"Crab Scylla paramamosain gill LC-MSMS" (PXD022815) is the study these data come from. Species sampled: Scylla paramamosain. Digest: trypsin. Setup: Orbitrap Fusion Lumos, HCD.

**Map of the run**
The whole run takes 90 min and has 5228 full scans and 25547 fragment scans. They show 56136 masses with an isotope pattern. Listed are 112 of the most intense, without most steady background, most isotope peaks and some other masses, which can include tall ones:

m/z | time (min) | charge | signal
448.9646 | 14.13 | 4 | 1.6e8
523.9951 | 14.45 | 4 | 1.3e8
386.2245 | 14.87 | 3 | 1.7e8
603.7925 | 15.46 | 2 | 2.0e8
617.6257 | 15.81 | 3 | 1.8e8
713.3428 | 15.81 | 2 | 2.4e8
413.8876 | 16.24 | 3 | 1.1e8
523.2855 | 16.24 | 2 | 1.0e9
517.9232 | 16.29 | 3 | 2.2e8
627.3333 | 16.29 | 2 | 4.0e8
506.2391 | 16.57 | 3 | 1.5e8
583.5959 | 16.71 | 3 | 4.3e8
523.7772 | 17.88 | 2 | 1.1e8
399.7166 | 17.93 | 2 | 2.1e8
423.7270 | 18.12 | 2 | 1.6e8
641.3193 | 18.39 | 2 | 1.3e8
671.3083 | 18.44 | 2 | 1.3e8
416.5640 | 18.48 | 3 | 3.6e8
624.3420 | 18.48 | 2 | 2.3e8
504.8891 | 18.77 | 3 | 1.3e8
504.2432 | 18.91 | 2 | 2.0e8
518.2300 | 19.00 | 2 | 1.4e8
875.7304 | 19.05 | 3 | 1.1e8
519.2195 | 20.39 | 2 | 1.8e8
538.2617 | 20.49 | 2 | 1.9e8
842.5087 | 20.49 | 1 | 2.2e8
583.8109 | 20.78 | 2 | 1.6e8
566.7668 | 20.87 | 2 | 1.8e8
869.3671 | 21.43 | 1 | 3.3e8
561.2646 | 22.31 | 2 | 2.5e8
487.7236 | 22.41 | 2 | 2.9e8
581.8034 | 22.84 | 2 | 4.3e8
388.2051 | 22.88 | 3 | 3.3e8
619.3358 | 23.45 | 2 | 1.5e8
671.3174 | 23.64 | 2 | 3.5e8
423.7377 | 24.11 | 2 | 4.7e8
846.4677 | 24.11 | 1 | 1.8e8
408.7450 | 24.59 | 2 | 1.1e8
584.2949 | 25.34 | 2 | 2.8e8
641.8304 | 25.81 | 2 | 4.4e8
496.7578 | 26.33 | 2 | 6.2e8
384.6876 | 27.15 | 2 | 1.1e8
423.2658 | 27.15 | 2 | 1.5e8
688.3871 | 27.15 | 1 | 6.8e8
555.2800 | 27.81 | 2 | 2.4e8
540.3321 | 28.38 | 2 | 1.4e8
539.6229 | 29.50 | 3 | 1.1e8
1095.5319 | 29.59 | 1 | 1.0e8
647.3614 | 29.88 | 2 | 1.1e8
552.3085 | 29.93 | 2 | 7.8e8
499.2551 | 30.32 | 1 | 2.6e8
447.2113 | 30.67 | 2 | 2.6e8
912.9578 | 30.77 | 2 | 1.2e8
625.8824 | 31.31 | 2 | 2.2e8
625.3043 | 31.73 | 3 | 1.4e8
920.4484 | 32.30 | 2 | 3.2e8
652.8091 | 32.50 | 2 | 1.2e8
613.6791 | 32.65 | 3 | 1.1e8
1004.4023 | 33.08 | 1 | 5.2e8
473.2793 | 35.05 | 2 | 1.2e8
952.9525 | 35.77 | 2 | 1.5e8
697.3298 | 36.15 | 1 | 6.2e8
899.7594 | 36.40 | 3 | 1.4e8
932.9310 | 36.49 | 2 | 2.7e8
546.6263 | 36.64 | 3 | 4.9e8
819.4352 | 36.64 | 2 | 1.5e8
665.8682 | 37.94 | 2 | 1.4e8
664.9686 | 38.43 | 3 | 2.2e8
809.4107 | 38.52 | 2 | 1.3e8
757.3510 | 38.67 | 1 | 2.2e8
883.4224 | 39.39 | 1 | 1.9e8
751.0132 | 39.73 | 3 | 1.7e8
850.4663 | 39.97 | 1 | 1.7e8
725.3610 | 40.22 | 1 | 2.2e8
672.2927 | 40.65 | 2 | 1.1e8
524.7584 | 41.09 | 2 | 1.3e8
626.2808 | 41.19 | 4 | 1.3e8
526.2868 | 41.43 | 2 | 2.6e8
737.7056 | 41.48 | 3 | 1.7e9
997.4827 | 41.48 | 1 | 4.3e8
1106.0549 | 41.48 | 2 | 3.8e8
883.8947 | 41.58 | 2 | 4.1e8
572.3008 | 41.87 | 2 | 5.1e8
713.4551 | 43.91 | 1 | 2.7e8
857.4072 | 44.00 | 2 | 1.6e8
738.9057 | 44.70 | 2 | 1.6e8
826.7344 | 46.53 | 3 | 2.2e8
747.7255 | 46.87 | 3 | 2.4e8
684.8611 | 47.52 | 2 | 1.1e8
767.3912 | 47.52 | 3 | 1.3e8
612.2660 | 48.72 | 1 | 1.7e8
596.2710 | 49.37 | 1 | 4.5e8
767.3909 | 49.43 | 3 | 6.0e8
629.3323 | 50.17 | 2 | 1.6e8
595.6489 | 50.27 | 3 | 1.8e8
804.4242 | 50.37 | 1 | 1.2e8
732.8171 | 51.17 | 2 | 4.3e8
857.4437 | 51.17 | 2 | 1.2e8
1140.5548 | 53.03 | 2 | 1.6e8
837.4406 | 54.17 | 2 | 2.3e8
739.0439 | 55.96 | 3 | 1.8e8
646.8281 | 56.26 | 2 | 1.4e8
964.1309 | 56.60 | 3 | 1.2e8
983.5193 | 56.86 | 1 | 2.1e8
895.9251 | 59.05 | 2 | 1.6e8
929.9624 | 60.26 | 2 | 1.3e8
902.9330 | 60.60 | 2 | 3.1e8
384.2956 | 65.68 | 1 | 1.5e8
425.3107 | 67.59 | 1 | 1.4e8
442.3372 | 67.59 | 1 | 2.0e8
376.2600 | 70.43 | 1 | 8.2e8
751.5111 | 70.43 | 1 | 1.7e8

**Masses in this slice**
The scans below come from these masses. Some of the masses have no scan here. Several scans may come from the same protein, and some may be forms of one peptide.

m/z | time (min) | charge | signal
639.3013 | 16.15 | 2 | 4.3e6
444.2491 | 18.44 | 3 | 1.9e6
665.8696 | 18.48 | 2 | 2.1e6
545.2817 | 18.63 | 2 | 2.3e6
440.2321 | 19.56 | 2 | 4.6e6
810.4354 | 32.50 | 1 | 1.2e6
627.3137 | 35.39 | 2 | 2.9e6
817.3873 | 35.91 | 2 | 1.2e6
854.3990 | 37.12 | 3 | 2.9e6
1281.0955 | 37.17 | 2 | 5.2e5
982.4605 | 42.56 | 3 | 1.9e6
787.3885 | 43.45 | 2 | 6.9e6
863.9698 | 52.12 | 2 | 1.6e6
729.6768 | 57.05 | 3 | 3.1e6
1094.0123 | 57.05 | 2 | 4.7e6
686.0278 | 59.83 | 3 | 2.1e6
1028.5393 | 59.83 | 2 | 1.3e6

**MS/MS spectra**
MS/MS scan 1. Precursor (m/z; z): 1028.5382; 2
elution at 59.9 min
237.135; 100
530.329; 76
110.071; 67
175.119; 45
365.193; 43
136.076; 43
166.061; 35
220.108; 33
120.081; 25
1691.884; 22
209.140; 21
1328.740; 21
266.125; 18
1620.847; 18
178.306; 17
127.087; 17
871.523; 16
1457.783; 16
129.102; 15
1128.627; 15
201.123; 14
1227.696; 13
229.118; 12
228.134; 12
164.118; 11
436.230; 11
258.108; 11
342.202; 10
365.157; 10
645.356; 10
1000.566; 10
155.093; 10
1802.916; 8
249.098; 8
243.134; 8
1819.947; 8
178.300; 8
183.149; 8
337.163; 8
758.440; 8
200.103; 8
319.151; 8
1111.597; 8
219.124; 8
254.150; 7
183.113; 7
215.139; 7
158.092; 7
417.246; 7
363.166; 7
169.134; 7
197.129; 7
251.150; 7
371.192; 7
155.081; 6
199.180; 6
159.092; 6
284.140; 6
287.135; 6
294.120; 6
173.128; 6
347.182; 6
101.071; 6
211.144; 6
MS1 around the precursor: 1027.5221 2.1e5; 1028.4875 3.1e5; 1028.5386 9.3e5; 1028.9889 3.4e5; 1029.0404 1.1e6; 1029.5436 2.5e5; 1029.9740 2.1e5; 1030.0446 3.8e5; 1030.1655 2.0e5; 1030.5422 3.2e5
Putative peptide: VHQAYETVQEILDLLER 0.99
Assignments:
237.135; 100 [b2+]
530.329; 76 [y4+]
110.071; 67 [immonium H]
175.119; 45 [y1+]
365.193; 43 [b3+]
136.076; 43 [immonium Y]
166.061; 35 [unassigned]
220.108; 33 [unassigned]
120.081; 25 [unassigned]
1691.884; 22 [y14+]
209.140; 21 [a2+]
1328.740; 21 [y11+]
266.125; 18 [internal HQ]
1620.847; 18 [y13+]
178.306; 17 [unassigned]
127.087; 17 [unassigned]
871.523; 16 [y7+]
1457.783; 16 [y12+]
129.102; 15 [unassigned]
1128.627; 15 [y9+]
201.123; 14 [internal TV]
1227.696; 13 [y10+]
229.118; 12 [internal LD]
228.134; 12 [internal VQ]
164.118; 11 [unassigned]
436.230; 11 [b4+]
258.108; 11 [internal QE]
342.202; 10 [internal ILD]
365.157; 10 [unassigned]
645.356; 10 [y5+]
1000.566; 10 [y8+]
155.093; 10 [unassigned]
1802.916; 8 [y15-NH3+]
249.098; 8 [unassigned]
243.134; 8 [internal EI]
1819.947; 8 [y15+]
178.300; 8 [unassigned]
183.149; 8 [unassigned]
337.163; 8 [internal HQA]
758.440; 8 [y6+]
200.103; 8 [internal QA]
319.151; 8 [unassigned]
1111.597; 8 [y9-NH3+]
219.124; 8 [b2-H2O+]
254.150; 7 [unassigned]
183.113; 7 [internal TV-H2O]
215.139; 7 [internal EI-CO]
158.092; 7 [y1-NH3+]
417.246; 7 [y3+]
363.166; 7 [internal QAY]
169.134; 7 [unassigned]
197.129; 7 [unassigned]
251.150; 7 [unassigned]
371.192; 7 [internal QEI]
155.081; 6 [unassigned]
199.180; 6 [unassigned]
159.092; 6 [unassigned]
284.140; 6 [unassigned]
287.135; 6 [y2-NH3+]
294.120; 6 [unassigned]
173.128; 6 [internal TV-CO]
347.182; 6 [b3-H2O+]
101.071; 6 [immonium Q]
211.144; 6 [unassigned]

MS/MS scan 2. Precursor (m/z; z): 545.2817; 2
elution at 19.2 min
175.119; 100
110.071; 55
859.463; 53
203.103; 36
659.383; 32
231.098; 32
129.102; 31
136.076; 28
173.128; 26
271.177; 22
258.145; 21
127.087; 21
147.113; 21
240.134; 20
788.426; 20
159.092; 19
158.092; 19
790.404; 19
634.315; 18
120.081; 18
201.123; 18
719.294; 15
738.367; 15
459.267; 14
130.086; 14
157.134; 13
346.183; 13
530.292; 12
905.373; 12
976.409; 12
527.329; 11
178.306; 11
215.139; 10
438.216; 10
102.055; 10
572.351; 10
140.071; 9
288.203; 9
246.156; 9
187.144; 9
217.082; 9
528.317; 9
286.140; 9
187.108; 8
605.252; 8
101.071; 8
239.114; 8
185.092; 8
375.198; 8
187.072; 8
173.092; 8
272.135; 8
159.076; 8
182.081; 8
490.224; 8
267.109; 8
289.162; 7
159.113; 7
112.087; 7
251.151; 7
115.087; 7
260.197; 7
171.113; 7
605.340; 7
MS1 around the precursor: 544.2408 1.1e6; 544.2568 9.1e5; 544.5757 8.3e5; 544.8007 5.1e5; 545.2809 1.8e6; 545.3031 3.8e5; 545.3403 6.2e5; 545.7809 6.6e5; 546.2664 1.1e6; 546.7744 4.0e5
Putative peptide: TEAESLIGNR 0.99
Assignments:
175.119; 100 [y1+]
110.071; 55 [unassigned]
859.463; 53 [y8+]
203.103; 36 [a2+]
659.383; 32 [y6+]
231.098; 32 [b2+]
129.102; 31 [unassigned]
136.076; 28 [unassigned]
173.128; 26 [unassigned]
271.177; 22 [unassigned]
258.145; 21 [unassigned]
127.087; 21 [unassigned]
147.113; 21 [unassigned]
240.134; 20 [unassigned]
788.426; 20 [y7+]
159.092; 19 [unassigned]
158.092; 19 [y1-NH3+]
790.404; 19 [unassigned]
634.315; 18 [unassigned]
120.081; 18 [unassigned]
201.123; 18 [unassigned]
719.294; 15 [unassigned]
738.367; 15 [unassigned]
459.267; 14 [y4+]
130.086; 14 [unassigned]
157.134; 13 [unassigned]
346.183; 13 [y3+]
530.292; 12 [unassigned]
905.373; 12 [unassigned]
976.409; 12 [unassigned]
527.329; 11 [unassigned]
178.306; 11 [unassigned]
215.139; 10 [unassigned]
438.216; 10 [unassigned]
102.055; 10 [immonium E]
572.351; 10 [y5+]
140.071; 9 [unassigned]
288.203; 9 [unassigned]
246.156; 9 [unassigned]
187.144; 9 [unassigned]
217.082; 9 [unassigned]
528.317; 9 [unassigned]
286.140; 9 [unassigned]
187.108; 8 [unassigned]
605.252; 8 [unassigned]
101.071; 8 [unassigned]
239.114; 8 [unassigned]
185.092; 8 [unassigned]
375.198; 8 [unassigned]
187.072; 8 [unassigned]
173.092; 8 [unassigned]
272.135; 8 [y2-NH3+]
159.076; 8 [unassigned]
182.081; 8 [unassigned]
490.224; 8 [unassigned]
267.109; 8 [unassigned]
289.162; 7 [y2+]
159.113; 7 [unassigned]
112.087; 7 [immonium R-NH3]
251.151; 7 [unassigned]
115.087; 7 [unassigned]
260.197; 7 [unassigned]
171.113; 7 [unassigned]
605.340; 7 [unassigned]

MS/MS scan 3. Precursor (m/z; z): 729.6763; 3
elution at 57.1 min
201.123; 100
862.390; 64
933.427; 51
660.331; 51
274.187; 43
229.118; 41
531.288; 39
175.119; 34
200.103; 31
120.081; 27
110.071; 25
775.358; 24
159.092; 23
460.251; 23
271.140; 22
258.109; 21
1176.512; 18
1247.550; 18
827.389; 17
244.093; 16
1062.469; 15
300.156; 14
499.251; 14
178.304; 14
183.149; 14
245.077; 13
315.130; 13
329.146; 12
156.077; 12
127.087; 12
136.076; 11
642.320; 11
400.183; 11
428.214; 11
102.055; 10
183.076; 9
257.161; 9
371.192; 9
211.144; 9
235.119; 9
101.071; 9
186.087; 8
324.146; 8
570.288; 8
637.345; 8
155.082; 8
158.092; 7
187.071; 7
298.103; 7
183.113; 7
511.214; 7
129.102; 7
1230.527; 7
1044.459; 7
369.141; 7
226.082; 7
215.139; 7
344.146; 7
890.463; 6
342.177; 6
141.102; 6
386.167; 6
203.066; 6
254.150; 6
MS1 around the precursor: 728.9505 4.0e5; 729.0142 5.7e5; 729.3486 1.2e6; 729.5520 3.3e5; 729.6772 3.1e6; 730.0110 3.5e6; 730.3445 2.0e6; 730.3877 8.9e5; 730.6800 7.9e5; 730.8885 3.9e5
Putative peptide: DIAQAAQEIANEASDEAGEVR 0.99
Assignments:
201.123; 100 [a2+]
862.390; 64 [y8+]
933.427; 51 [y9+]
660.331; 51 [y6+]
274.187; 43 [y2+]
229.118; 41 [b2+]
531.288; 39 [y5+]
175.119; 34 [y1+]
200.103; 31 [internal AQ]
120.081; 27 [unassigned]
110.071; 25 [unassigned]
775.358; 24 [y7+]
159.092; 23 [unassigned]
460.251; 23 [y4+]
271.140; 22 [internal AQA]
258.109; 21 [internal QE]
1176.512; 18 [y11+]
1247.550; 18 [y12+]
827.389; 17 [b8+]
244.093; 16 [internal NE]
1062.469; 15 [y10+]
300.156; 14 [b3+]
499.251; 14 [b5+]
178.304; 14 [unassigned]
183.149; 14 [unassigned]
245.077; 13 [internal DE]
315.130; 13 [internal ANE]
329.146; 12 [internal AQE]
156.077; 12 [unassigned]
127.087; 12 [unassigned]
136.076; 11 [unassigned]
642.320; 11 [y6-H2O+]
400.183; 11 [internal AAQE]
428.214; 11 [b4+]
102.055; 10 [immonium E]
183.076; 9 [unassigned]
257.161; 9 [y2-NH3+]
371.192; 9 [internal QEI]
211.144; 9 [unassigned]
235.119; 9 [unassigned]
101.071; 9 [immonium Q]
186.087; 8 [internal AN]
324.146; 8 [unassigned]
570.288; 8 [b6+]
637.345; 8 [unassigned]
155.082; 8 [unassigned]
158.092; 7 [y1-NH3+]
187.071; 7 [internal GE]
298.103; 7 [unassigned]
183.113; 7 [unassigned]
511.214; 7 [unassigned]
129.102; 7 [unassigned]
1230.527; 7 [y12-NH3+]
1044.459; 7 [y10-H2O+]
369.141; 7 [unassigned]
226.082; 7 [internal NE-H2O]
215.139; 7 [unassigned]
344.146; 7 [unassigned]
890.463; 6 [unassigned]
342.177; 6 [internal AQAA]
141.102; 6 [unassigned]
386.167; 6 [internal ANEA]
203.066; 6 [internal SD]
254.150; 6 [unassigned]

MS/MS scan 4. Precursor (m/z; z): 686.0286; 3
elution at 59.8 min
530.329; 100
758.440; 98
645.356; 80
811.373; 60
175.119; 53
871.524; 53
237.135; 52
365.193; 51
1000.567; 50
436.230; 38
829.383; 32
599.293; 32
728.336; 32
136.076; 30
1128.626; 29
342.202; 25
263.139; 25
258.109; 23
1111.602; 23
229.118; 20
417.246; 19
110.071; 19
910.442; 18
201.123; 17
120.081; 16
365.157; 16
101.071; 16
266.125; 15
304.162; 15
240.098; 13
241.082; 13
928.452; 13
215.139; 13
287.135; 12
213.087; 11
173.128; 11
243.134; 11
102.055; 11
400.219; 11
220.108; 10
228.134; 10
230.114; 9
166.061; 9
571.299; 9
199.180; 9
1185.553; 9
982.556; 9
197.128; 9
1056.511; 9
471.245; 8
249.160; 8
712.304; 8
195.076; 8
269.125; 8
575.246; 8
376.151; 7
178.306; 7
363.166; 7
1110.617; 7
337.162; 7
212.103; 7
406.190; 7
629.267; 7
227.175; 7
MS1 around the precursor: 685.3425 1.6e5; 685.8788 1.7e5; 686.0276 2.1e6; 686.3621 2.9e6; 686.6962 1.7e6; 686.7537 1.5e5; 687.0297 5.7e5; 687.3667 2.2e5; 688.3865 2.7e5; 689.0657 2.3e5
The same neutral mass as scan 1, in a different charge state and at about the same time. Shared peaks include that scan's y1+, y3+, y4+, y5+, y6+, y7+, y8+ and y9+.
Putative peptide: VHQAYETVQEILDLLER 0.99
Assignments:
530.329; 100 [y4+]
758.440; 98 [y6+]
645.356; 80 [y5+]
811.373; 60 [b7-H2O+]
175.119; 53 [y1+]
871.524; 53 [y7+]
237.135; 52 [b2+]
365.193; 51 [b3+]
1000.567; 50 [y8+]
436.230; 38 [b4+]
829.383; 32 [b7+]
599.293; 32 [b5+]
728.336; 32 [b6+]
136.076; 30 [immonium Y]
1128.626; 29 [y9+]
342.202; 25 [internal ILD]
263.139; 25 [unassigned]
258.109; 23 [internal QE]
1111.602; 23 [y9-NH3+]
229.118; 20 [internal LD]
417.246; 19 [y3+]
110.071; 19 [immonium H]
910.442; 18 [b8-H2O+]
201.123; 17 [internal TV]
120.081; 16 [unassigned]
365.157; 16 [unassigned]
101.071; 16 [immonium Q]
266.125; 15 [internal HQ]
304.162; 15 [y2+]
240.098; 13 [internal QE-H2O]
241.082; 13 [unassigned]
928.452; 13 [b8+]
215.139; 13 [internal EI-CO]
287.135; 12 [y2-NH3+]
213.087; 11 [unassigned]
173.128; 11 [internal TV-CO]
243.134; 11 [internal EI]
102.055; 11 [immonium E]
400.219; 11 [y3-NH3+]
220.108; 10 [unassigned]
228.134; 10 [internal VQ]
230.114; 9 [internal QE-CO]
166.061; 9 [unassigned]
571.299; 9 [a5+]
199.180; 9 [internal IL-CO]
1185.553; 9 [b10+]
982.556; 9 [y8-H2O+]
197.128; 9 [unassigned]
1056.511; 9 [b9+]
471.245; 8 [internal EILD]
249.160; 8 [unassigned]
712.304; 8 [unassigned]
195.076; 8 [unassigned]
269.125; 8 [unassigned]
575.246; 8 [unassigned]
376.151; 7 [unassigned]
178.306; 7 [unassigned]
363.166; 7 [internal QAY]
1110.617; 7 [y9-H2O+]
337.162; 7 [internal HQA]
212.103; 7 [unassigned]
406.190; 7 [b7-H2O++]
629.267; 7 [unassigned]
227.175; 7 [internal IL]

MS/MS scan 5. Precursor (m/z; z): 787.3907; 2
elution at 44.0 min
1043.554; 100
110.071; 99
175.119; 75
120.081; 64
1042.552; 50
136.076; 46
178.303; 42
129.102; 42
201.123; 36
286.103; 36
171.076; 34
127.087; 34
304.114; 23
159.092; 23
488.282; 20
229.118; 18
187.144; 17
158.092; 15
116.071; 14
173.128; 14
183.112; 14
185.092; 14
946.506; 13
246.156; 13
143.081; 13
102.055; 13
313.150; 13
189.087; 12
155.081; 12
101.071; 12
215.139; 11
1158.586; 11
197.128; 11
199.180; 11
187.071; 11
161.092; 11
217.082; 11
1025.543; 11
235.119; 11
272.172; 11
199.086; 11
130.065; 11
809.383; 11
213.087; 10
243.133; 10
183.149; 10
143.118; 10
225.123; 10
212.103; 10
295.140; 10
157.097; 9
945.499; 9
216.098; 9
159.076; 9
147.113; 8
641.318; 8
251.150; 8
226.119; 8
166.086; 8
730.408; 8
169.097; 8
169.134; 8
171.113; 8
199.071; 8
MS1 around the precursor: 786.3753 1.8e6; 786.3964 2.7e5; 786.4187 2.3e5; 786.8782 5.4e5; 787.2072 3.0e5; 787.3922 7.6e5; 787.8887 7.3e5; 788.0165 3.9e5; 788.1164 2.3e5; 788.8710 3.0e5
Putative peptide: STDLDPSQLEALER 0.99
Assignments:
1043.554; 100 [unassigned]
110.071; 99 [unassigned]
175.119; 75 [y1+]
120.081; 64 [unassigned]
1042.552; 50 [y9+]
136.076; 46 [unassigned]
178.303; 42 [unassigned]
129.102; 42 [unassigned]
201.123; 36 [unassigned]
286.103; 36 [b3-H2O+]
171.076; 34 [b2-H2O+]
127.087; 34 [unassigned]
304.114; 23 [b3+]
159.092; 23 [unassigned]
488.282; 20 [y4+]
229.118; 18 [unassigned]
187.144; 17 [unassigned]
158.092; 15 [y1-NH3+]
116.071; 14 [unassigned]
173.128; 14 [unassigned]
183.112; 14 [unassigned]
185.092; 14 [unassigned]
946.506; 13 [unassigned]
246.156; 13 [unassigned]
143.081; 13 [unassigned]
102.055; 13 [immonium E]
313.150; 13 [internal PSQ]
189.087; 12 [b2+]
155.081; 12 [unassigned]
101.071; 12 [immonium Q]
215.139; 11 [unassigned]
1158.586; 11 [unassigned]
197.128; 11 [unassigned]
199.180; 11 [unassigned]
187.071; 11 [unassigned]
161.092; 11 [a2+]
217.082; 11 [unassigned]
1025.543; 11 [unassigned]
235.119; 11 [unassigned]
272.172; 11 [unassigned]
199.086; 11 [unassigned]
130.065; 11 [unassigned]
809.383; 11 [unassigned]
213.087; 10 [unassigned]
243.133; 10 [unassigned]
183.149; 10 [unassigned]
143.118; 10 [unassigned]
225.123; 10 [unassigned]
212.103; 10 [unassigned]
295.140; 10 [internal PSQ-H2O]
157.097; 9 [unassigned]
945.499; 9 [y8+]
216.098; 9 [unassigned]
159.076; 9 [unassigned]
147.113; 8 [unassigned]
641.318; 8 [unassigned]
251.150; 8 [unassigned]
226.119; 8 [unassigned]
166.086; 8 [unassigned]
730.408; 8 [y6+]
169.097; 8 [unassigned]
169.134; 8 [unassigned]
171.113; 8 [unassigned]
199.071; 8 [unassigned]

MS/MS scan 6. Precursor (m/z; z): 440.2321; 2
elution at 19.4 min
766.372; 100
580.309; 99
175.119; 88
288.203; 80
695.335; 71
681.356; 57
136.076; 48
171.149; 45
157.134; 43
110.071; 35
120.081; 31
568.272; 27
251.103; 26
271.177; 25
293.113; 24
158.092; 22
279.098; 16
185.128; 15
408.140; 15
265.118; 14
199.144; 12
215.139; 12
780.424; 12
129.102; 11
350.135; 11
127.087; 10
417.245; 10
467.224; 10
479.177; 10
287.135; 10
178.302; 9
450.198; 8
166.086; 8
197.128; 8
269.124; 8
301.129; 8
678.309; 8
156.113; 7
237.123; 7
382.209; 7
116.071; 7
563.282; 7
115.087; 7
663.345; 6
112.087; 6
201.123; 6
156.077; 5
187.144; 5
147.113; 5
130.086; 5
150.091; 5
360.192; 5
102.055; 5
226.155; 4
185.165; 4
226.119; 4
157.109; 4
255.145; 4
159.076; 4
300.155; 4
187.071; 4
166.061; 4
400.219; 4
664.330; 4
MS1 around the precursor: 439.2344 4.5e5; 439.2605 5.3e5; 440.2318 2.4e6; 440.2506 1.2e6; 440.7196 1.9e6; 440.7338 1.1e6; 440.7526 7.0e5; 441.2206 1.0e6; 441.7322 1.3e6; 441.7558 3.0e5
Putative peptide: IADYELR 0.99
Assignments:
766.372; 100 [y6+]
580.309; 99 [y4+]
175.119; 88 [y1+]
288.203; 80 [y2+]
695.335; 71 [y5+]
681.356; 57 [unassigned]
136.076; 48 [immonium Y]
171.149; 45 [unassigned]
157.134; 43 [a2+]
110.071; 35 [unassigned]
120.081; 31 [unassigned]
568.272; 27 [unassigned]
251.103; 26 [internal DY-CO]
271.177; 25 [y2-NH3+]
293.113; 24 [internal YE]
158.092; 22 [y1-NH3+]
279.098; 16 [internal DY]
185.128; 15 [b2+]
408.140; 15 [internal DYE]
265.118; 14 [internal YE-CO]
199.144; 12 [unassigned]
215.139; 12 [unassigned]
780.424; 12 [unassigned]
129.102; 11 [unassigned]
350.135; 11 [internal ADY]
127.087; 10 [unassigned]
417.245; 10 [y3+]
467.224; 10 [unassigned]
479.177; 10 [internal ADYE]
287.135; 10 [unassigned]
178.302; 9 [unassigned]
450.198; 8 [unassigned]
166.086; 8 [unassigned]
197.128; 8 [unassigned]
269.124; 8 [unassigned]
301.129; 8 [unassigned]
678.309; 8 [y5-NH3+]
156.113; 7 [unassigned]
237.123; 7 [unassigned]
382.209; 7 [unassigned]
116.071; 7 [unassigned]
563.282; 7 [y4-NH3+]
115.087; 7 [unassigned]
663.345; 6 [unassigned]
112.087; 6 [immonium R-NH3]
201.123; 6 [unassigned]
156.077; 5 [unassigned]
187.144; 5 [unassigned]
147.113; 5 [unassigned]
130.086; 5 [unassigned]
150.091; 5 [unassigned]
360.192; 5 [unassigned]
102.055; 5 [immonium E]
226.155; 4 [unassigned]
185.165; 4 [unassigned]
226.119; 4 [unassigned]
157.109; 4 [y1-H2O+]
255.145; 4 [unassigned]
159.076; 4 [internal AD-CO]
300.155; 4 [b3+]
187.071; 4 [internal AD]
166.061; 4 [unassigned]
400.219; 4 [y3-NH3+]
664.330; 4 [unassigned]
Likely interfering peptide: VVLTYER [z=2] - b2+ 199.14, y3+ 467.22, y4+ 568.27, y5+ 681.36, y6+ 780.42

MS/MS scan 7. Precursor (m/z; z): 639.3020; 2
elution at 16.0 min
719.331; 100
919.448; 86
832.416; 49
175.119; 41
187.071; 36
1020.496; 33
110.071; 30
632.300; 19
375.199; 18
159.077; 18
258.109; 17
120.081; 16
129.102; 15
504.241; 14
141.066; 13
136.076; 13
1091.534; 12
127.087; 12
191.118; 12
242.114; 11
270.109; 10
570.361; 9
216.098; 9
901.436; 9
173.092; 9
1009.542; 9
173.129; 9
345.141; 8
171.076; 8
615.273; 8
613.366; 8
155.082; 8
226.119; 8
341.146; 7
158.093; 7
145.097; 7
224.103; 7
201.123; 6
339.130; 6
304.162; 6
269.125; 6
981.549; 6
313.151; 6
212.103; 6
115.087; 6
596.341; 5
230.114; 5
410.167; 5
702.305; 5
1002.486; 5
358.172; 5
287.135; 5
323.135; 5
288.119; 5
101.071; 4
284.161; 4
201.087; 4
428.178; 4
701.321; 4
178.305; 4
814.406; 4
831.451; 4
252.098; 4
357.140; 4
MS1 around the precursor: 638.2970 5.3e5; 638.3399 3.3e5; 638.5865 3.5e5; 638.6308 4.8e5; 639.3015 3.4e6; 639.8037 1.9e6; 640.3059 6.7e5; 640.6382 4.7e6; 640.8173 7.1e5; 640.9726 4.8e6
Putative peptide: ADATSLSQEAER 0.99
Assignments:
719.331; 100 [y6+]
919.448; 86 [y8+]
832.416; 49 [y7+]
175.119; 41 [y1+]
187.071; 36 [b2+]
1020.496; 33 [y9+]
110.071; 30 [unassigned]
632.300; 19 [y5+]
375.199; 18 [y3+]
159.077; 18 [a2+]
258.109; 17 [b3+]
120.081; 16 [unassigned]
129.102; 15 [unassigned]
504.241; 14 [y4+]
141.066; 13 [unassigned]
136.076; 13 [unassigned]
1091.534; 12 [y10+]
127.087; 12 [unassigned]
191.118; 12 [unassigned]
242.114; 11 [unassigned]
270.109; 10 [internal DAT-H2O]
570.361; 9 [unassigned]
216.098; 9 [internal SQ]
901.436; 9 [y8-H2O+]
173.092; 9 [internal AT]
1009.542; 9 [unassigned]
173.129; 9 [internal SL-CO]
345.141; 8 [internal SQE]
171.076; 8 [unassigned]
615.273; 8 [y5-NH3+]
613.366; 8 [unassigned]
155.082; 8 [internal AT-H2O]
226.119; 8 [unassigned]
341.146; 7 [b4-H2O+]
158.093; 7 [y1-NH3+]
145.097; 7 [internal AT-CO]
224.103; 7 [unassigned]
201.123; 6 [internal SL]
339.130; 6 [unassigned]
304.162; 6 [y2+]
269.125; 6 [unassigned]
981.549; 6 [unassigned]
313.151; 6 [unassigned]
212.103; 6 [unassigned]
115.087; 6 [unassigned]
596.341; 5 [unassigned]
230.114; 5 [a3+]
410.167; 5 [unassigned]
702.305; 5 [y6-NH3+]
1002.486; 5 [y9-H2O+]
358.172; 5 [y3-NH3+]
287.135; 5 [y2-NH3+]
323.135; 5 [unassigned]
288.119; 5 [internal DAT]
101.071; 4 [immonium Q]
284.161; 4 [unassigned]
201.087; 4 [internal EA]
428.178; 4 [b5-H2O+]
701.321; 4 [y6-H2O+]
178.305; 4 [unassigned]
814.406; 4 [y7-H2O+]
831.451; 4 [unassigned]
252.098; 4 [unassigned]
357.140; 4 [unassigned]

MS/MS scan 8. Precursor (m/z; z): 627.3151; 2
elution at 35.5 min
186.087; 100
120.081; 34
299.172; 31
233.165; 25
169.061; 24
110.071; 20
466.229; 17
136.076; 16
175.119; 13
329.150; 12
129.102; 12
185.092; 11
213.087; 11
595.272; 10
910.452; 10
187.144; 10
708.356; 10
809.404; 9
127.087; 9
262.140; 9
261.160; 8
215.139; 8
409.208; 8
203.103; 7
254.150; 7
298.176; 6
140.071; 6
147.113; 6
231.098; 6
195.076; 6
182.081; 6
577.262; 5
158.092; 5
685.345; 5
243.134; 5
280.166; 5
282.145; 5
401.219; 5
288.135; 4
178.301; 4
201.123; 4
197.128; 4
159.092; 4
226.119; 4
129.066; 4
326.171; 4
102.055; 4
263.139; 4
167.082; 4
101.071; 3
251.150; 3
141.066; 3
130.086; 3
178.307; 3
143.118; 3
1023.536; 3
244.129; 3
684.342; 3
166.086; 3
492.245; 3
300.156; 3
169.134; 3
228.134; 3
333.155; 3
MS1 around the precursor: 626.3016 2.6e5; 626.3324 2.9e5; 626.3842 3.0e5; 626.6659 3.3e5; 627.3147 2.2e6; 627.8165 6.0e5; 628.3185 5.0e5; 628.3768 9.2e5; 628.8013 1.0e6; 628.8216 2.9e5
Putative peptide: ETLTTLEGFDK 0.99
Assignments:
186.087; 100 [unassigned]
120.081; 34 [immonium F]
299.172; 31 [unassigned]
233.165; 25 [unassigned]
169.061; 24 [unassigned]
110.071; 20 [unassigned]
466.229; 17 [y4+]
136.076; 16 [unassigned]
175.119; 13 [unassigned]
329.150; 12 [unassigned]
129.102; 12 [y1-H2O+]
185.092; 11 [unassigned]
213.087; 11 [b2-H2O+]
595.272; 10 [y5+]
910.452; 10 [y8+]
187.144; 10 [unassigned]
708.356; 10 [y6+]
809.404; 9 [y7+]
127.087; 9 [unassigned]
262.140; 9 [y2+]
261.160; 8 [unassigned]
215.139; 8 [unassigned]
409.208; 8 [y3+]
203.103; 7 [a2+]
254.150; 7 [unassigned]
298.176; 6 [unassigned]
140.071; 6 [unassigned]
147.113; 6 [y1+]
231.098; 6 [b2+]
195.076; 6 [unassigned]
182.081; 6 [unassigned]
577.262; 5 [y5-H2O+]
158.092; 5 [unassigned]
685.345; 5 [unassigned]
243.134; 5 [unassigned]
280.166; 5 [unassigned]
282.145; 5 [internal LEG-H2O]
401.219; 5 [unassigned]
288.135; 4 [unassigned]
178.301; 4 [unassigned]
201.123; 4 [unassigned]
197.128; 4 [unassigned]
159.092; 4 [unassigned]
226.119; 4 [unassigned]
129.066; 4 [unassigned]
326.171; 4 [b3-H2O+]
102.055; 4 [a1+]
263.139; 4 [unassigned]
167.082; 4 [unassigned]
101.071; 3 [unassigned]
251.150; 3 [unassigned]
141.066; 3 [unassigned]
130.086; 3 [y1-NH3+]
178.307; 3 [unassigned]
143.118; 3 [unassigned]
1023.536; 3 [y9+]
244.129; 3 [y2-H2O+]
684.342; 3 [unassigned]
166.086; 3 [unassigned]
492.245; 3 [unassigned]
300.156; 3 [internal LEG]
169.134; 3 [unassigned]
228.134; 3 [unassigned]
333.155; 3 [unassigned]

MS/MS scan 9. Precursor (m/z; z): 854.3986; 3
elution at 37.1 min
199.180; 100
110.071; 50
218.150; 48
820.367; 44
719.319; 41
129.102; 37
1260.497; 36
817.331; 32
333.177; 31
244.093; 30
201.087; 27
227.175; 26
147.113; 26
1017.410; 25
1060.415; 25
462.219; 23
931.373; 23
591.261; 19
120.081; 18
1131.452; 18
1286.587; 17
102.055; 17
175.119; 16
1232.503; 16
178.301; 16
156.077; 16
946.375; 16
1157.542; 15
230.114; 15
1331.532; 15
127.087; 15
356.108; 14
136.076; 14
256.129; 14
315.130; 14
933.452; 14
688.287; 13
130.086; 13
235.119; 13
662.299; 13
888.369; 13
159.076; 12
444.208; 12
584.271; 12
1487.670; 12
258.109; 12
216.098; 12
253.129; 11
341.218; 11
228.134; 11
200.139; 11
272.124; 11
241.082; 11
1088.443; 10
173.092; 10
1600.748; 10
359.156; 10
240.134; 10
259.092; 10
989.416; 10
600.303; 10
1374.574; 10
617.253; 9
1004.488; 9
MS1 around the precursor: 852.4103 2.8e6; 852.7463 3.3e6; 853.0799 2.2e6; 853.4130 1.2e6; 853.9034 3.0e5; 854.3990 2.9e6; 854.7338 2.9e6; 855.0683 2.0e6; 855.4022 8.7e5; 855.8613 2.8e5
Putative peptide: LINEAEDRTDEAEAALTGAEEDAK 0.99
Assignments:
199.180; 100 [a2+]
110.071; 50 [unassigned]
218.150; 48 [y2+]
820.367; 44 [y8+]
719.319; 41 [y7+]
129.102; 37 [y1-H2O+]
1260.497; 36 [unassigned]
817.331; 32 [unassigned]
333.177; 31 [y3+]
244.093; 30 [unassigned]
201.087; 27 [unassigned]
227.175; 26 [b2+]
147.113; 26 [y1+]
1017.410; 25 [unassigned]
1060.415; 25 [unassigned]
462.219; 23 [y4+]
931.373; 23 [unassigned]
591.261; 19 [y5+]
120.081; 18 [unassigned]
1131.452; 18 [unassigned]
1286.587; 17 [b11+]
102.055; 17 [immonium E]
175.119; 16 [unassigned]
1232.503; 16 [unassigned]
178.301; 16 [unassigned]
156.077; 16 [unassigned]
946.375; 16 [unassigned]
1157.542; 15 [b10+]
230.114; 15 [internal TGA]
1331.532; 15 [unassigned]
127.087; 15 [unassigned]
356.108; 14 [unassigned]
136.076; 14 [unassigned]
256.129; 14 [unassigned]
315.130; 14 [internal NEA]
933.452; 14 [y9+]
688.287; 13 [unassigned]
130.086; 13 [y1-NH3+]
235.119; 13 [unassigned]
662.299; 13 [y6+]
888.369; 13 [unassigned]
159.076; 12 [unassigned]
444.208; 12 [y4-H2O+]
584.271; 12 [unassigned]
1487.670; 12 [unassigned]
258.109; 12 [internal GAE]
216.098; 12 [unassigned]
253.129; 11 [unassigned]
341.218; 11 [b3+]
228.134; 11 [unassigned]
200.139; 11 [y2-H2O+]
272.124; 11 [internal AEA]
241.082; 11 [unassigned]
1088.443; 10 [unassigned]
173.092; 10 [unassigned]
1600.748; 10 [unassigned]
359.156; 10 [internal TGAE]
240.134; 10 [unassigned]
259.092; 10 [unassigned]
989.416; 10 [unassigned]
600.303; 10 [unassigned]
1374.574; 10 [unassigned]
617.253; 9 [unassigned]
1004.488; 9 [y10+]

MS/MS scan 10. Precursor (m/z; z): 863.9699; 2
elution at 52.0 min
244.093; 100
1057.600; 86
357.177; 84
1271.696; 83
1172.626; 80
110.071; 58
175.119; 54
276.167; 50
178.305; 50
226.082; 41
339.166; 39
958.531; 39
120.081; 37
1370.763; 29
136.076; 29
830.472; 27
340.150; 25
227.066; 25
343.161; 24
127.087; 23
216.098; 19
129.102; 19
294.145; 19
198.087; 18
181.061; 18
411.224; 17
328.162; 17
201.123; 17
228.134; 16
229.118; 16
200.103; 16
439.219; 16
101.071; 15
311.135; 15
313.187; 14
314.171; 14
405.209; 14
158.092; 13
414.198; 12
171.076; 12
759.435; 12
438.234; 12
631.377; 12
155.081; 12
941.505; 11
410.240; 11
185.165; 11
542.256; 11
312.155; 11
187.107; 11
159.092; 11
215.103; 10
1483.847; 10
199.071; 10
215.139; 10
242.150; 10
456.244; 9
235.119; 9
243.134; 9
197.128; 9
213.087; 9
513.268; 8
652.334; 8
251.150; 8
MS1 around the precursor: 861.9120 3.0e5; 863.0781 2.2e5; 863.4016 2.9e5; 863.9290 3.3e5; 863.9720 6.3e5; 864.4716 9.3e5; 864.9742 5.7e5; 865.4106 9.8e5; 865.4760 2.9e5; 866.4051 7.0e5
Putative peptide: QDLVVDVQAQLIETR 0.99
Assignments:
244.093; 100 [b2+]
1057.600; 86 [y9+]
357.177; 84 [b3+]
1271.696; 83 [y11+]
1172.626; 80 [y10+]
110.071; 58 [unassigned]
175.119; 54 [y1+]
276.167; 50 [y2+]
178.305; 50 [unassigned]
226.082; 41 [b2-H2O+]
339.166; 39 [b3-H2O+]
958.531; 39 [y8+]
120.081; 37 [unassigned]
1370.763; 29 [y12+]
136.076; 29 [unassigned]
830.472; 27 [y7+]
340.150; 25 [b3-NH3+]
227.066; 25 [b2-NH3+]
343.161; 24 [internal DVQ]
127.087; 23 [unassigned]
216.098; 19 [a2+]
129.102; 19 [unassigned]
294.145; 19 [unassigned]
198.087; 18 [unassigned]
181.061; 18 [unassigned]
411.224; 17 [unassigned]
328.162; 17 [internal QAQ]
201.123; 17 [internal DL-CO]
228.134; 16 [internal VQ]
229.118; 16 [internal DL]
200.103; 16 [internal QA]
439.219; 16 [b4-NH3+]
101.071; 15 [a1+]
311.135; 15 [unassigned]
313.187; 14 [internal AQL]
314.171; 14 [internal VVD]
405.209; 14 [y3+]
158.092; 13 [y1-NH3+]
414.198; 12 [internal DVQA]
171.076; 12 [unassigned]
759.435; 12 [y6+]
438.234; 12 [b4-H2O+]
631.377; 12 [y5+]
155.081; 12 [unassigned]
941.505; 11 [y8-NH3+]
410.240; 11 [unassigned]
185.165; 11 [unassigned]
542.256; 11 [unassigned]
312.155; 11 [unassigned]
187.107; 11 [internal VD-CO]
159.092; 11 [unassigned]
215.103; 10 [internal VD]
1483.847; 10 [y13+]
199.071; 10 [unassigned]
215.139; 10 [internal IE-CO]
242.150; 10 [internal QL]
456.244; 9 [b4+]
235.119; 9 [unassigned]
243.134; 9 [internal IE]
197.128; 9 [unassigned]
213.087; 9 [unassigned]
513.268; 8 [unassigned]
652.334; 8 [b6-H2O+]
251.150; 8 [unassigned]

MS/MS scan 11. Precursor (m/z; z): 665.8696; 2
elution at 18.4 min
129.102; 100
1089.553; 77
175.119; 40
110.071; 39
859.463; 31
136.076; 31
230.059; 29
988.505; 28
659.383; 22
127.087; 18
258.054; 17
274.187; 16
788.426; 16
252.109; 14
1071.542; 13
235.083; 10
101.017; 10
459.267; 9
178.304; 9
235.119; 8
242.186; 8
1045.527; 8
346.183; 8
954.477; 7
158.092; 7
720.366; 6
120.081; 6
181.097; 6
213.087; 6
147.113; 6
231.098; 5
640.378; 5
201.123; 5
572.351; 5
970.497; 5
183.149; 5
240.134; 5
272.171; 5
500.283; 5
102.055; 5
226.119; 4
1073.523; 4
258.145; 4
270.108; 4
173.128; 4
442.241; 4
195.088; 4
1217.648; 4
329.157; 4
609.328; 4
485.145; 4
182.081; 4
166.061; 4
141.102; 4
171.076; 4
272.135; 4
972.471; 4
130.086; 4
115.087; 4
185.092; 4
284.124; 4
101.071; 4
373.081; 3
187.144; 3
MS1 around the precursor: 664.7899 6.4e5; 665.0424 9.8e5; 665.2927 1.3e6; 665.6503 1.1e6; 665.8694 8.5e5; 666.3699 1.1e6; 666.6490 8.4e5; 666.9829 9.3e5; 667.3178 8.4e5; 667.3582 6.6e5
Relative to scan 2, the neutral mass is about 241.18 Da heavier. The peaks in common include that scan's y1+, y3+, y4+, y5+, y6+, y7+ and y8+.
Putative peptide: IKTEAESLIGNR 0.99
Assignments:
129.102; 100 [unassigned]
1089.553; 77 [y10+]
175.119; 40 [y1+]
110.071; 39 [unassigned]
859.463; 31 [y8+]
136.076; 31 [unassigned]
230.059; 29 [unassigned]
988.505; 28 [y9+]
659.383; 22 [y6+]
127.087; 18 [unassigned]
258.054; 17 [unassigned]
274.187; 16 [unassigned]
788.426; 16 [y7+]
252.109; 14 [unassigned]
1071.542; 13 [y10-H2O+]
235.083; 10 [unassigned]
101.017; 10 [unassigned]
459.267; 9 [y4+]
178.304; 9 [unassigned]
235.119; 8 [unassigned]
242.186; 8 [b2+]
1045.527; 8 [unassigned]
346.183; 8 [y3+]
954.477; 7 [unassigned]
158.092; 7 [y1-NH3+]
720.366; 6 [unassigned]
120.081; 6 [unassigned]
181.097; 6 [unassigned]
213.087; 6 [unassigned]
147.113; 6 [unassigned]
231.098; 5 [unassigned]
640.378; 5 [unassigned]
201.123; 5 [unassigned]
572.351; 5 [y5+]
970.497; 5 [y9-H2O+]
183.149; 5 [unassigned]
240.134; 5 [unassigned]
272.171; 5 [unassigned]
500.283; 5 [unassigned]
102.055; 5 [immonium E]
226.119; 4 [unassigned]
1073.523; 4 [unassigned]
258.145; 4 [unassigned]
270.108; 4 [unassigned]
173.128; 4 [unassigned]
442.241; 4 [y4-NH3+]
195.088; 4 [unassigned]
1217.648; 4 [y11+]
329.157; 4 [y3-NH3+]
609.328; 4 [y11++]
485.145; 4 [unassigned]
182.081; 4 [unassigned]
166.061; 4 [unassigned]
141.102; 4 [unassigned]
171.076; 4 [unassigned]
272.135; 4 [y2-NH3+]
972.471; 4 [unassigned]
130.086; 4 [unassigned]
115.087; 4 [unassigned]
185.092; 4 [unassigned]
284.124; 4 [unassigned]
101.071; 4 [unassigned]
373.081; 3 [unassigned]
187.144; 3 [unassigned]

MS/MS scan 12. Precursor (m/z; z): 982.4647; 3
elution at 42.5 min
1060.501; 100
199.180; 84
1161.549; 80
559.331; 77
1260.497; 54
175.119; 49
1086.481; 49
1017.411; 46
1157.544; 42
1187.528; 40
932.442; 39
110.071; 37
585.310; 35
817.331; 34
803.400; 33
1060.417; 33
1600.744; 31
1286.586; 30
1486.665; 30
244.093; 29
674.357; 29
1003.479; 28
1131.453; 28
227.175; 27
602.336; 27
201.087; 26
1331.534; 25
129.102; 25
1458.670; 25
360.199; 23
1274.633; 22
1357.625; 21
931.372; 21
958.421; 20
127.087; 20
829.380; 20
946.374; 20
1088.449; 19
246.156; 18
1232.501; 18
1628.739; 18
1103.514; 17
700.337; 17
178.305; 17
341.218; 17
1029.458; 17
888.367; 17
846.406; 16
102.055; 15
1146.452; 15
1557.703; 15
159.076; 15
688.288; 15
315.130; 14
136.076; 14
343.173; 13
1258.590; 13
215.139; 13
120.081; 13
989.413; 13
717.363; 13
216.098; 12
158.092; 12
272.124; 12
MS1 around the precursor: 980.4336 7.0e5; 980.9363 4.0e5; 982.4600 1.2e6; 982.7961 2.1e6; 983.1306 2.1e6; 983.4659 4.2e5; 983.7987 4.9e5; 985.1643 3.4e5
Putative peptide: no peptide assigned

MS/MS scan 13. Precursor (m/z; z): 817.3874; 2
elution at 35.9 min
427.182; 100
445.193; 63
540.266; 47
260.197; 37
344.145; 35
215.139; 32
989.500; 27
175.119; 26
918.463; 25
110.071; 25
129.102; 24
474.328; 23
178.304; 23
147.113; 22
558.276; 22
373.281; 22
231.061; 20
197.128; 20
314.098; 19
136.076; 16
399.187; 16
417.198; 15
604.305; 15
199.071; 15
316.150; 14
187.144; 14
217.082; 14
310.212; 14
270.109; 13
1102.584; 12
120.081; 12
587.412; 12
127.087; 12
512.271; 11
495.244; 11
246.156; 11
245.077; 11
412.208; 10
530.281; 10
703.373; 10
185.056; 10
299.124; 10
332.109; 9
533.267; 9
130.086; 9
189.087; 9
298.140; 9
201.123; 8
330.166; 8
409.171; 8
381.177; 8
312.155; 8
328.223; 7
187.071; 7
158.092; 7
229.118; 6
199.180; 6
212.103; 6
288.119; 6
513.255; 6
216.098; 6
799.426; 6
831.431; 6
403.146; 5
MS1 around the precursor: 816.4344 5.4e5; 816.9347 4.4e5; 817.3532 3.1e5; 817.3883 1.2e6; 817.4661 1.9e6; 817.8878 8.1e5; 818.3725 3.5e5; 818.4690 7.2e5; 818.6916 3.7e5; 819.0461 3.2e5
Putative peptide: DTADELASQVAGTEAR 0.99
Assignments:
427.182; 100 [unassigned]
445.193; 63 [unassigned]
540.266; 47 [unassigned]
260.197; 37 [unassigned]
344.145; 35 [unassigned]
215.139; 32 [unassigned]
989.500; 27 [y10+]
175.119; 26 [y1+]
918.463; 25 [y9+]
110.071; 25 [unassigned]
129.102; 24 [unassigned]
474.328; 23 [unassigned]
178.304; 23 [unassigned]
147.113; 22 [unassigned]
558.276; 22 [unassigned]
373.281; 22 [unassigned]
231.061; 20 [unassigned]
197.128; 20 [unassigned]
314.098; 19 [unassigned]
136.076; 16 [unassigned]
399.187; 16 [unassigned]
417.198; 15 [unassigned]
604.305; 15 [y6+]
199.071; 15 [b2-H2O+]
316.150; 14 [unassigned]
187.144; 14 [unassigned]
217.082; 14 [b2+]
310.212; 14 [unassigned]
270.109; 13 [b3-H2O+]
1102.584; 12 [y11+]
120.081; 12 [unassigned]
587.412; 12 [unassigned]
127.087; 12 [unassigned]
512.271; 11 [unassigned]
495.244; 11 [unassigned]
246.156; 11 [y2+]
245.077; 11 [unassigned]
412.208; 10 [unassigned]
530.281; 10 [unassigned]
703.373; 10 [y7+]
185.056; 10 [unassigned]
299.124; 10 [unassigned]
332.109; 9 [unassigned]
533.267; 9 [y5+]
130.086; 9 [unassigned]
189.087; 9 [a2+]
298.140; 9 [unassigned]
201.123; 8 [unassigned]
330.166; 8 [unassigned]
409.171; 8 [unassigned]
381.177; 8 [unassigned]
312.155; 8 [unassigned]
328.223; 7 [unassigned]
187.071; 7 [unassigned]
158.092; 7 [y1-NH3+]
229.118; 6 [unassigned]
199.180; 6 [unassigned]
212.103; 6 [unassigned]
288.119; 6 [b3+]
513.255; 6 [unassigned]
216.098; 6 [unassigned]
799.426; 6 [unassigned]
831.431; 6 [y8+]
403.146; 5 [b4+]

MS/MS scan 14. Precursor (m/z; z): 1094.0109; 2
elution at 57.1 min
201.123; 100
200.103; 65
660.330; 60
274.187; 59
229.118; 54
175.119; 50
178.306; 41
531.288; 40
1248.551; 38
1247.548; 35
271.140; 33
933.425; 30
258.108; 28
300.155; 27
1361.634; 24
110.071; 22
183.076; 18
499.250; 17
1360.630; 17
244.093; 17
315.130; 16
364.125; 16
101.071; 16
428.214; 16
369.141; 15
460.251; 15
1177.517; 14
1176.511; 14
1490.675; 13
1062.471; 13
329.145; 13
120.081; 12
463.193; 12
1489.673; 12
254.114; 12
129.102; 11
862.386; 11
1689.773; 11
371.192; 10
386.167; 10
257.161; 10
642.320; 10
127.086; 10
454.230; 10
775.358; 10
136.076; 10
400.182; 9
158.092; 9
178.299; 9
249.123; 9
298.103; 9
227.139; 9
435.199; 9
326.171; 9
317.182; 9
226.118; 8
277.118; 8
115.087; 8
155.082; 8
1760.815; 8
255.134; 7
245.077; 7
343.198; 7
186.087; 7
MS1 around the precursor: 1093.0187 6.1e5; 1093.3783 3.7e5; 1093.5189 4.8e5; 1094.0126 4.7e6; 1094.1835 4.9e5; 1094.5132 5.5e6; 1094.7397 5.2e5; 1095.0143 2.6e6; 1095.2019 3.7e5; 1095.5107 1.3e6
Same neutral mass as scan 3, in a different charge state and at about the same time. Recurring here: scan 3's y5+, y6+, y7+, y8+, y9+, y10+, y11+ and y12+.
Putative peptide: DIAQAAQEIANEASDEAGEVR 0.99
Assignments:
201.123; 100 [a2+]
200.103; 65 [internal AQ]
660.330; 60 [y6+]
274.187; 59 [y2+]
229.118; 54 [b2+]
175.119; 50 [y1+]
178.306; 41 [unassigned]
531.288; 40 [y5+]
1248.551; 38 [y12+ 13C]
1247.548; 35 [y12+]
271.140; 33 [internal AQA]
933.425; 30 [y9+]
258.108; 28 [internal QE]
300.155; 27 [b3+]
1361.634; 24 [y13+ 13C]
110.071; 22 [unassigned]
183.076; 18 [unassigned]
499.250; 17 [b5+]
1360.630; 17 [y13+]
244.093; 17 [internal NE]
315.130; 16 [internal ANE]
364.125; 16 [unassigned]
101.071; 16 [immonium Q]
428.214; 16 [b4+]
369.141; 15 [unassigned]
460.251; 15 [y4+]
1177.517; 14 [y11+ 13C]
1176.511; 14 [y11+]
1490.675; 13 [y14+ 13C]
1062.471; 13 [y10+]
329.145; 13 [internal AQE]
120.081; 12 [unassigned]
463.193; 12 [unassigned]
1489.673; 12 [y14+]
254.114; 12 [unassigned]
129.102; 11 [unassigned]
862.386; 11 [y8+]
1689.773; 11 [unassigned]
371.192; 10 [internal QEI]
386.167; 10 [internal ANEA]
257.161; 10 [y2-NH3+]
642.320; 10 [y6-H2O+]
127.086; 10 [unassigned]
454.230; 10 [unassigned]
775.358; 10 [y7+]
136.076; 10 [unassigned]
400.182; 9 [internal AAQE]
158.092; 9 [y1-NH3+]
178.299; 9 [unassigned]
249.123; 9 [unassigned]
298.103; 9 [unassigned]
227.139; 9 [unassigned]
435.199; 9 [unassigned]
326.171; 9 [unassigned]
317.182; 9 [unassigned]
226.118; 8 [unassigned]
277.118; 8 [unassigned]
115.087; 8 [unassigned]
155.082; 8 [unassigned]
1760.815; 8 [unassigned]
255.134; 7 [unassigned]
245.077; 7 [internal DE]
343.198; 7 [unassigned]
186.087; 7 [internal AN]

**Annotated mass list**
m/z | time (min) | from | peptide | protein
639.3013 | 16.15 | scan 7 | ADATSLSQEAER | Laminin subunit gamma-1 (A0AAW0U5X4)
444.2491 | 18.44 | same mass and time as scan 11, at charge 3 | IKTEAESLIGNR | Laminin subunit gamma-1 (A0AAW0U5X4)
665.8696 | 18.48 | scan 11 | IKTEAESLIGNR | Laminin subunit gamma-1 (A0AAW0U5X4)
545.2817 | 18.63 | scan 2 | TEAESLIGNR | Laminin subunit gamma-1 (A0AAW0U5X4)
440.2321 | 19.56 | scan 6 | IADYELR | Laminin subunit gamma-1 (A0AAW0U5X4)
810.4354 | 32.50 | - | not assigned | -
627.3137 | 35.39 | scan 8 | ETLTTLEGFDK | Laminin subunit gamma-1 (A0AAW0U5X4)
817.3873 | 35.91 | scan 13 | DTADELASQVAGTEAR | Laminin subunit gamma-1 (A0AAW0U5X4)
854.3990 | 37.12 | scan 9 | LINEAEDRTDEAEAALTGAEEDAK | Laminin subunit gamma-1 (A0AAW0U5X4)
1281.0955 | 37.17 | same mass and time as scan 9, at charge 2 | LINEAEDRTDEAEAALTGAEEDAK | Laminin subunit gamma-1 (A0AAW0U5X4)
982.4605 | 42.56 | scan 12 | not assigned | -
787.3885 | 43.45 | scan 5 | STDLDPSQLEALER | Laminin subunit gamma-1 (A0AAW0U5X4)
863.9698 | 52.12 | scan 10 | QDLVVDVQAQLIETR | Laminin subunit gamma-1 (A0AAW0U5X4)
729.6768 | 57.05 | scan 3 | DIAQAAQEIANEASDEAGEVR | Laminin subunit gamma-1 (A0AAW0U5X4)
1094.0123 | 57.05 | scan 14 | DIAQAAQEIANEASDEAGEVR | Laminin subunit gamma-1 (A0AAW0U5X4)
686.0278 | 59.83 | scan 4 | VHQAYETVQEILDLLER | Laminin subunit gamma-1 (A0AAW0U5X4)
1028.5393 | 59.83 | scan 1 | VHQAYETVQEILDLLER | Laminin subunit gamma-1 (A0AAW0U5X4)

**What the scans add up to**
- Scans 1, 2, 3, 4, 5, 6, 7, 8, 9, 10, 11, 13 and 14: 11 peptides of Laminin subunit gamma-1 (O3P69_006102, A0AAW0U5X4). These scans cover residues 1330-1368, 1411-1421, 1443-1466, 1470-1490, 1505-1527 and 1556-1586 of its 1654 residues.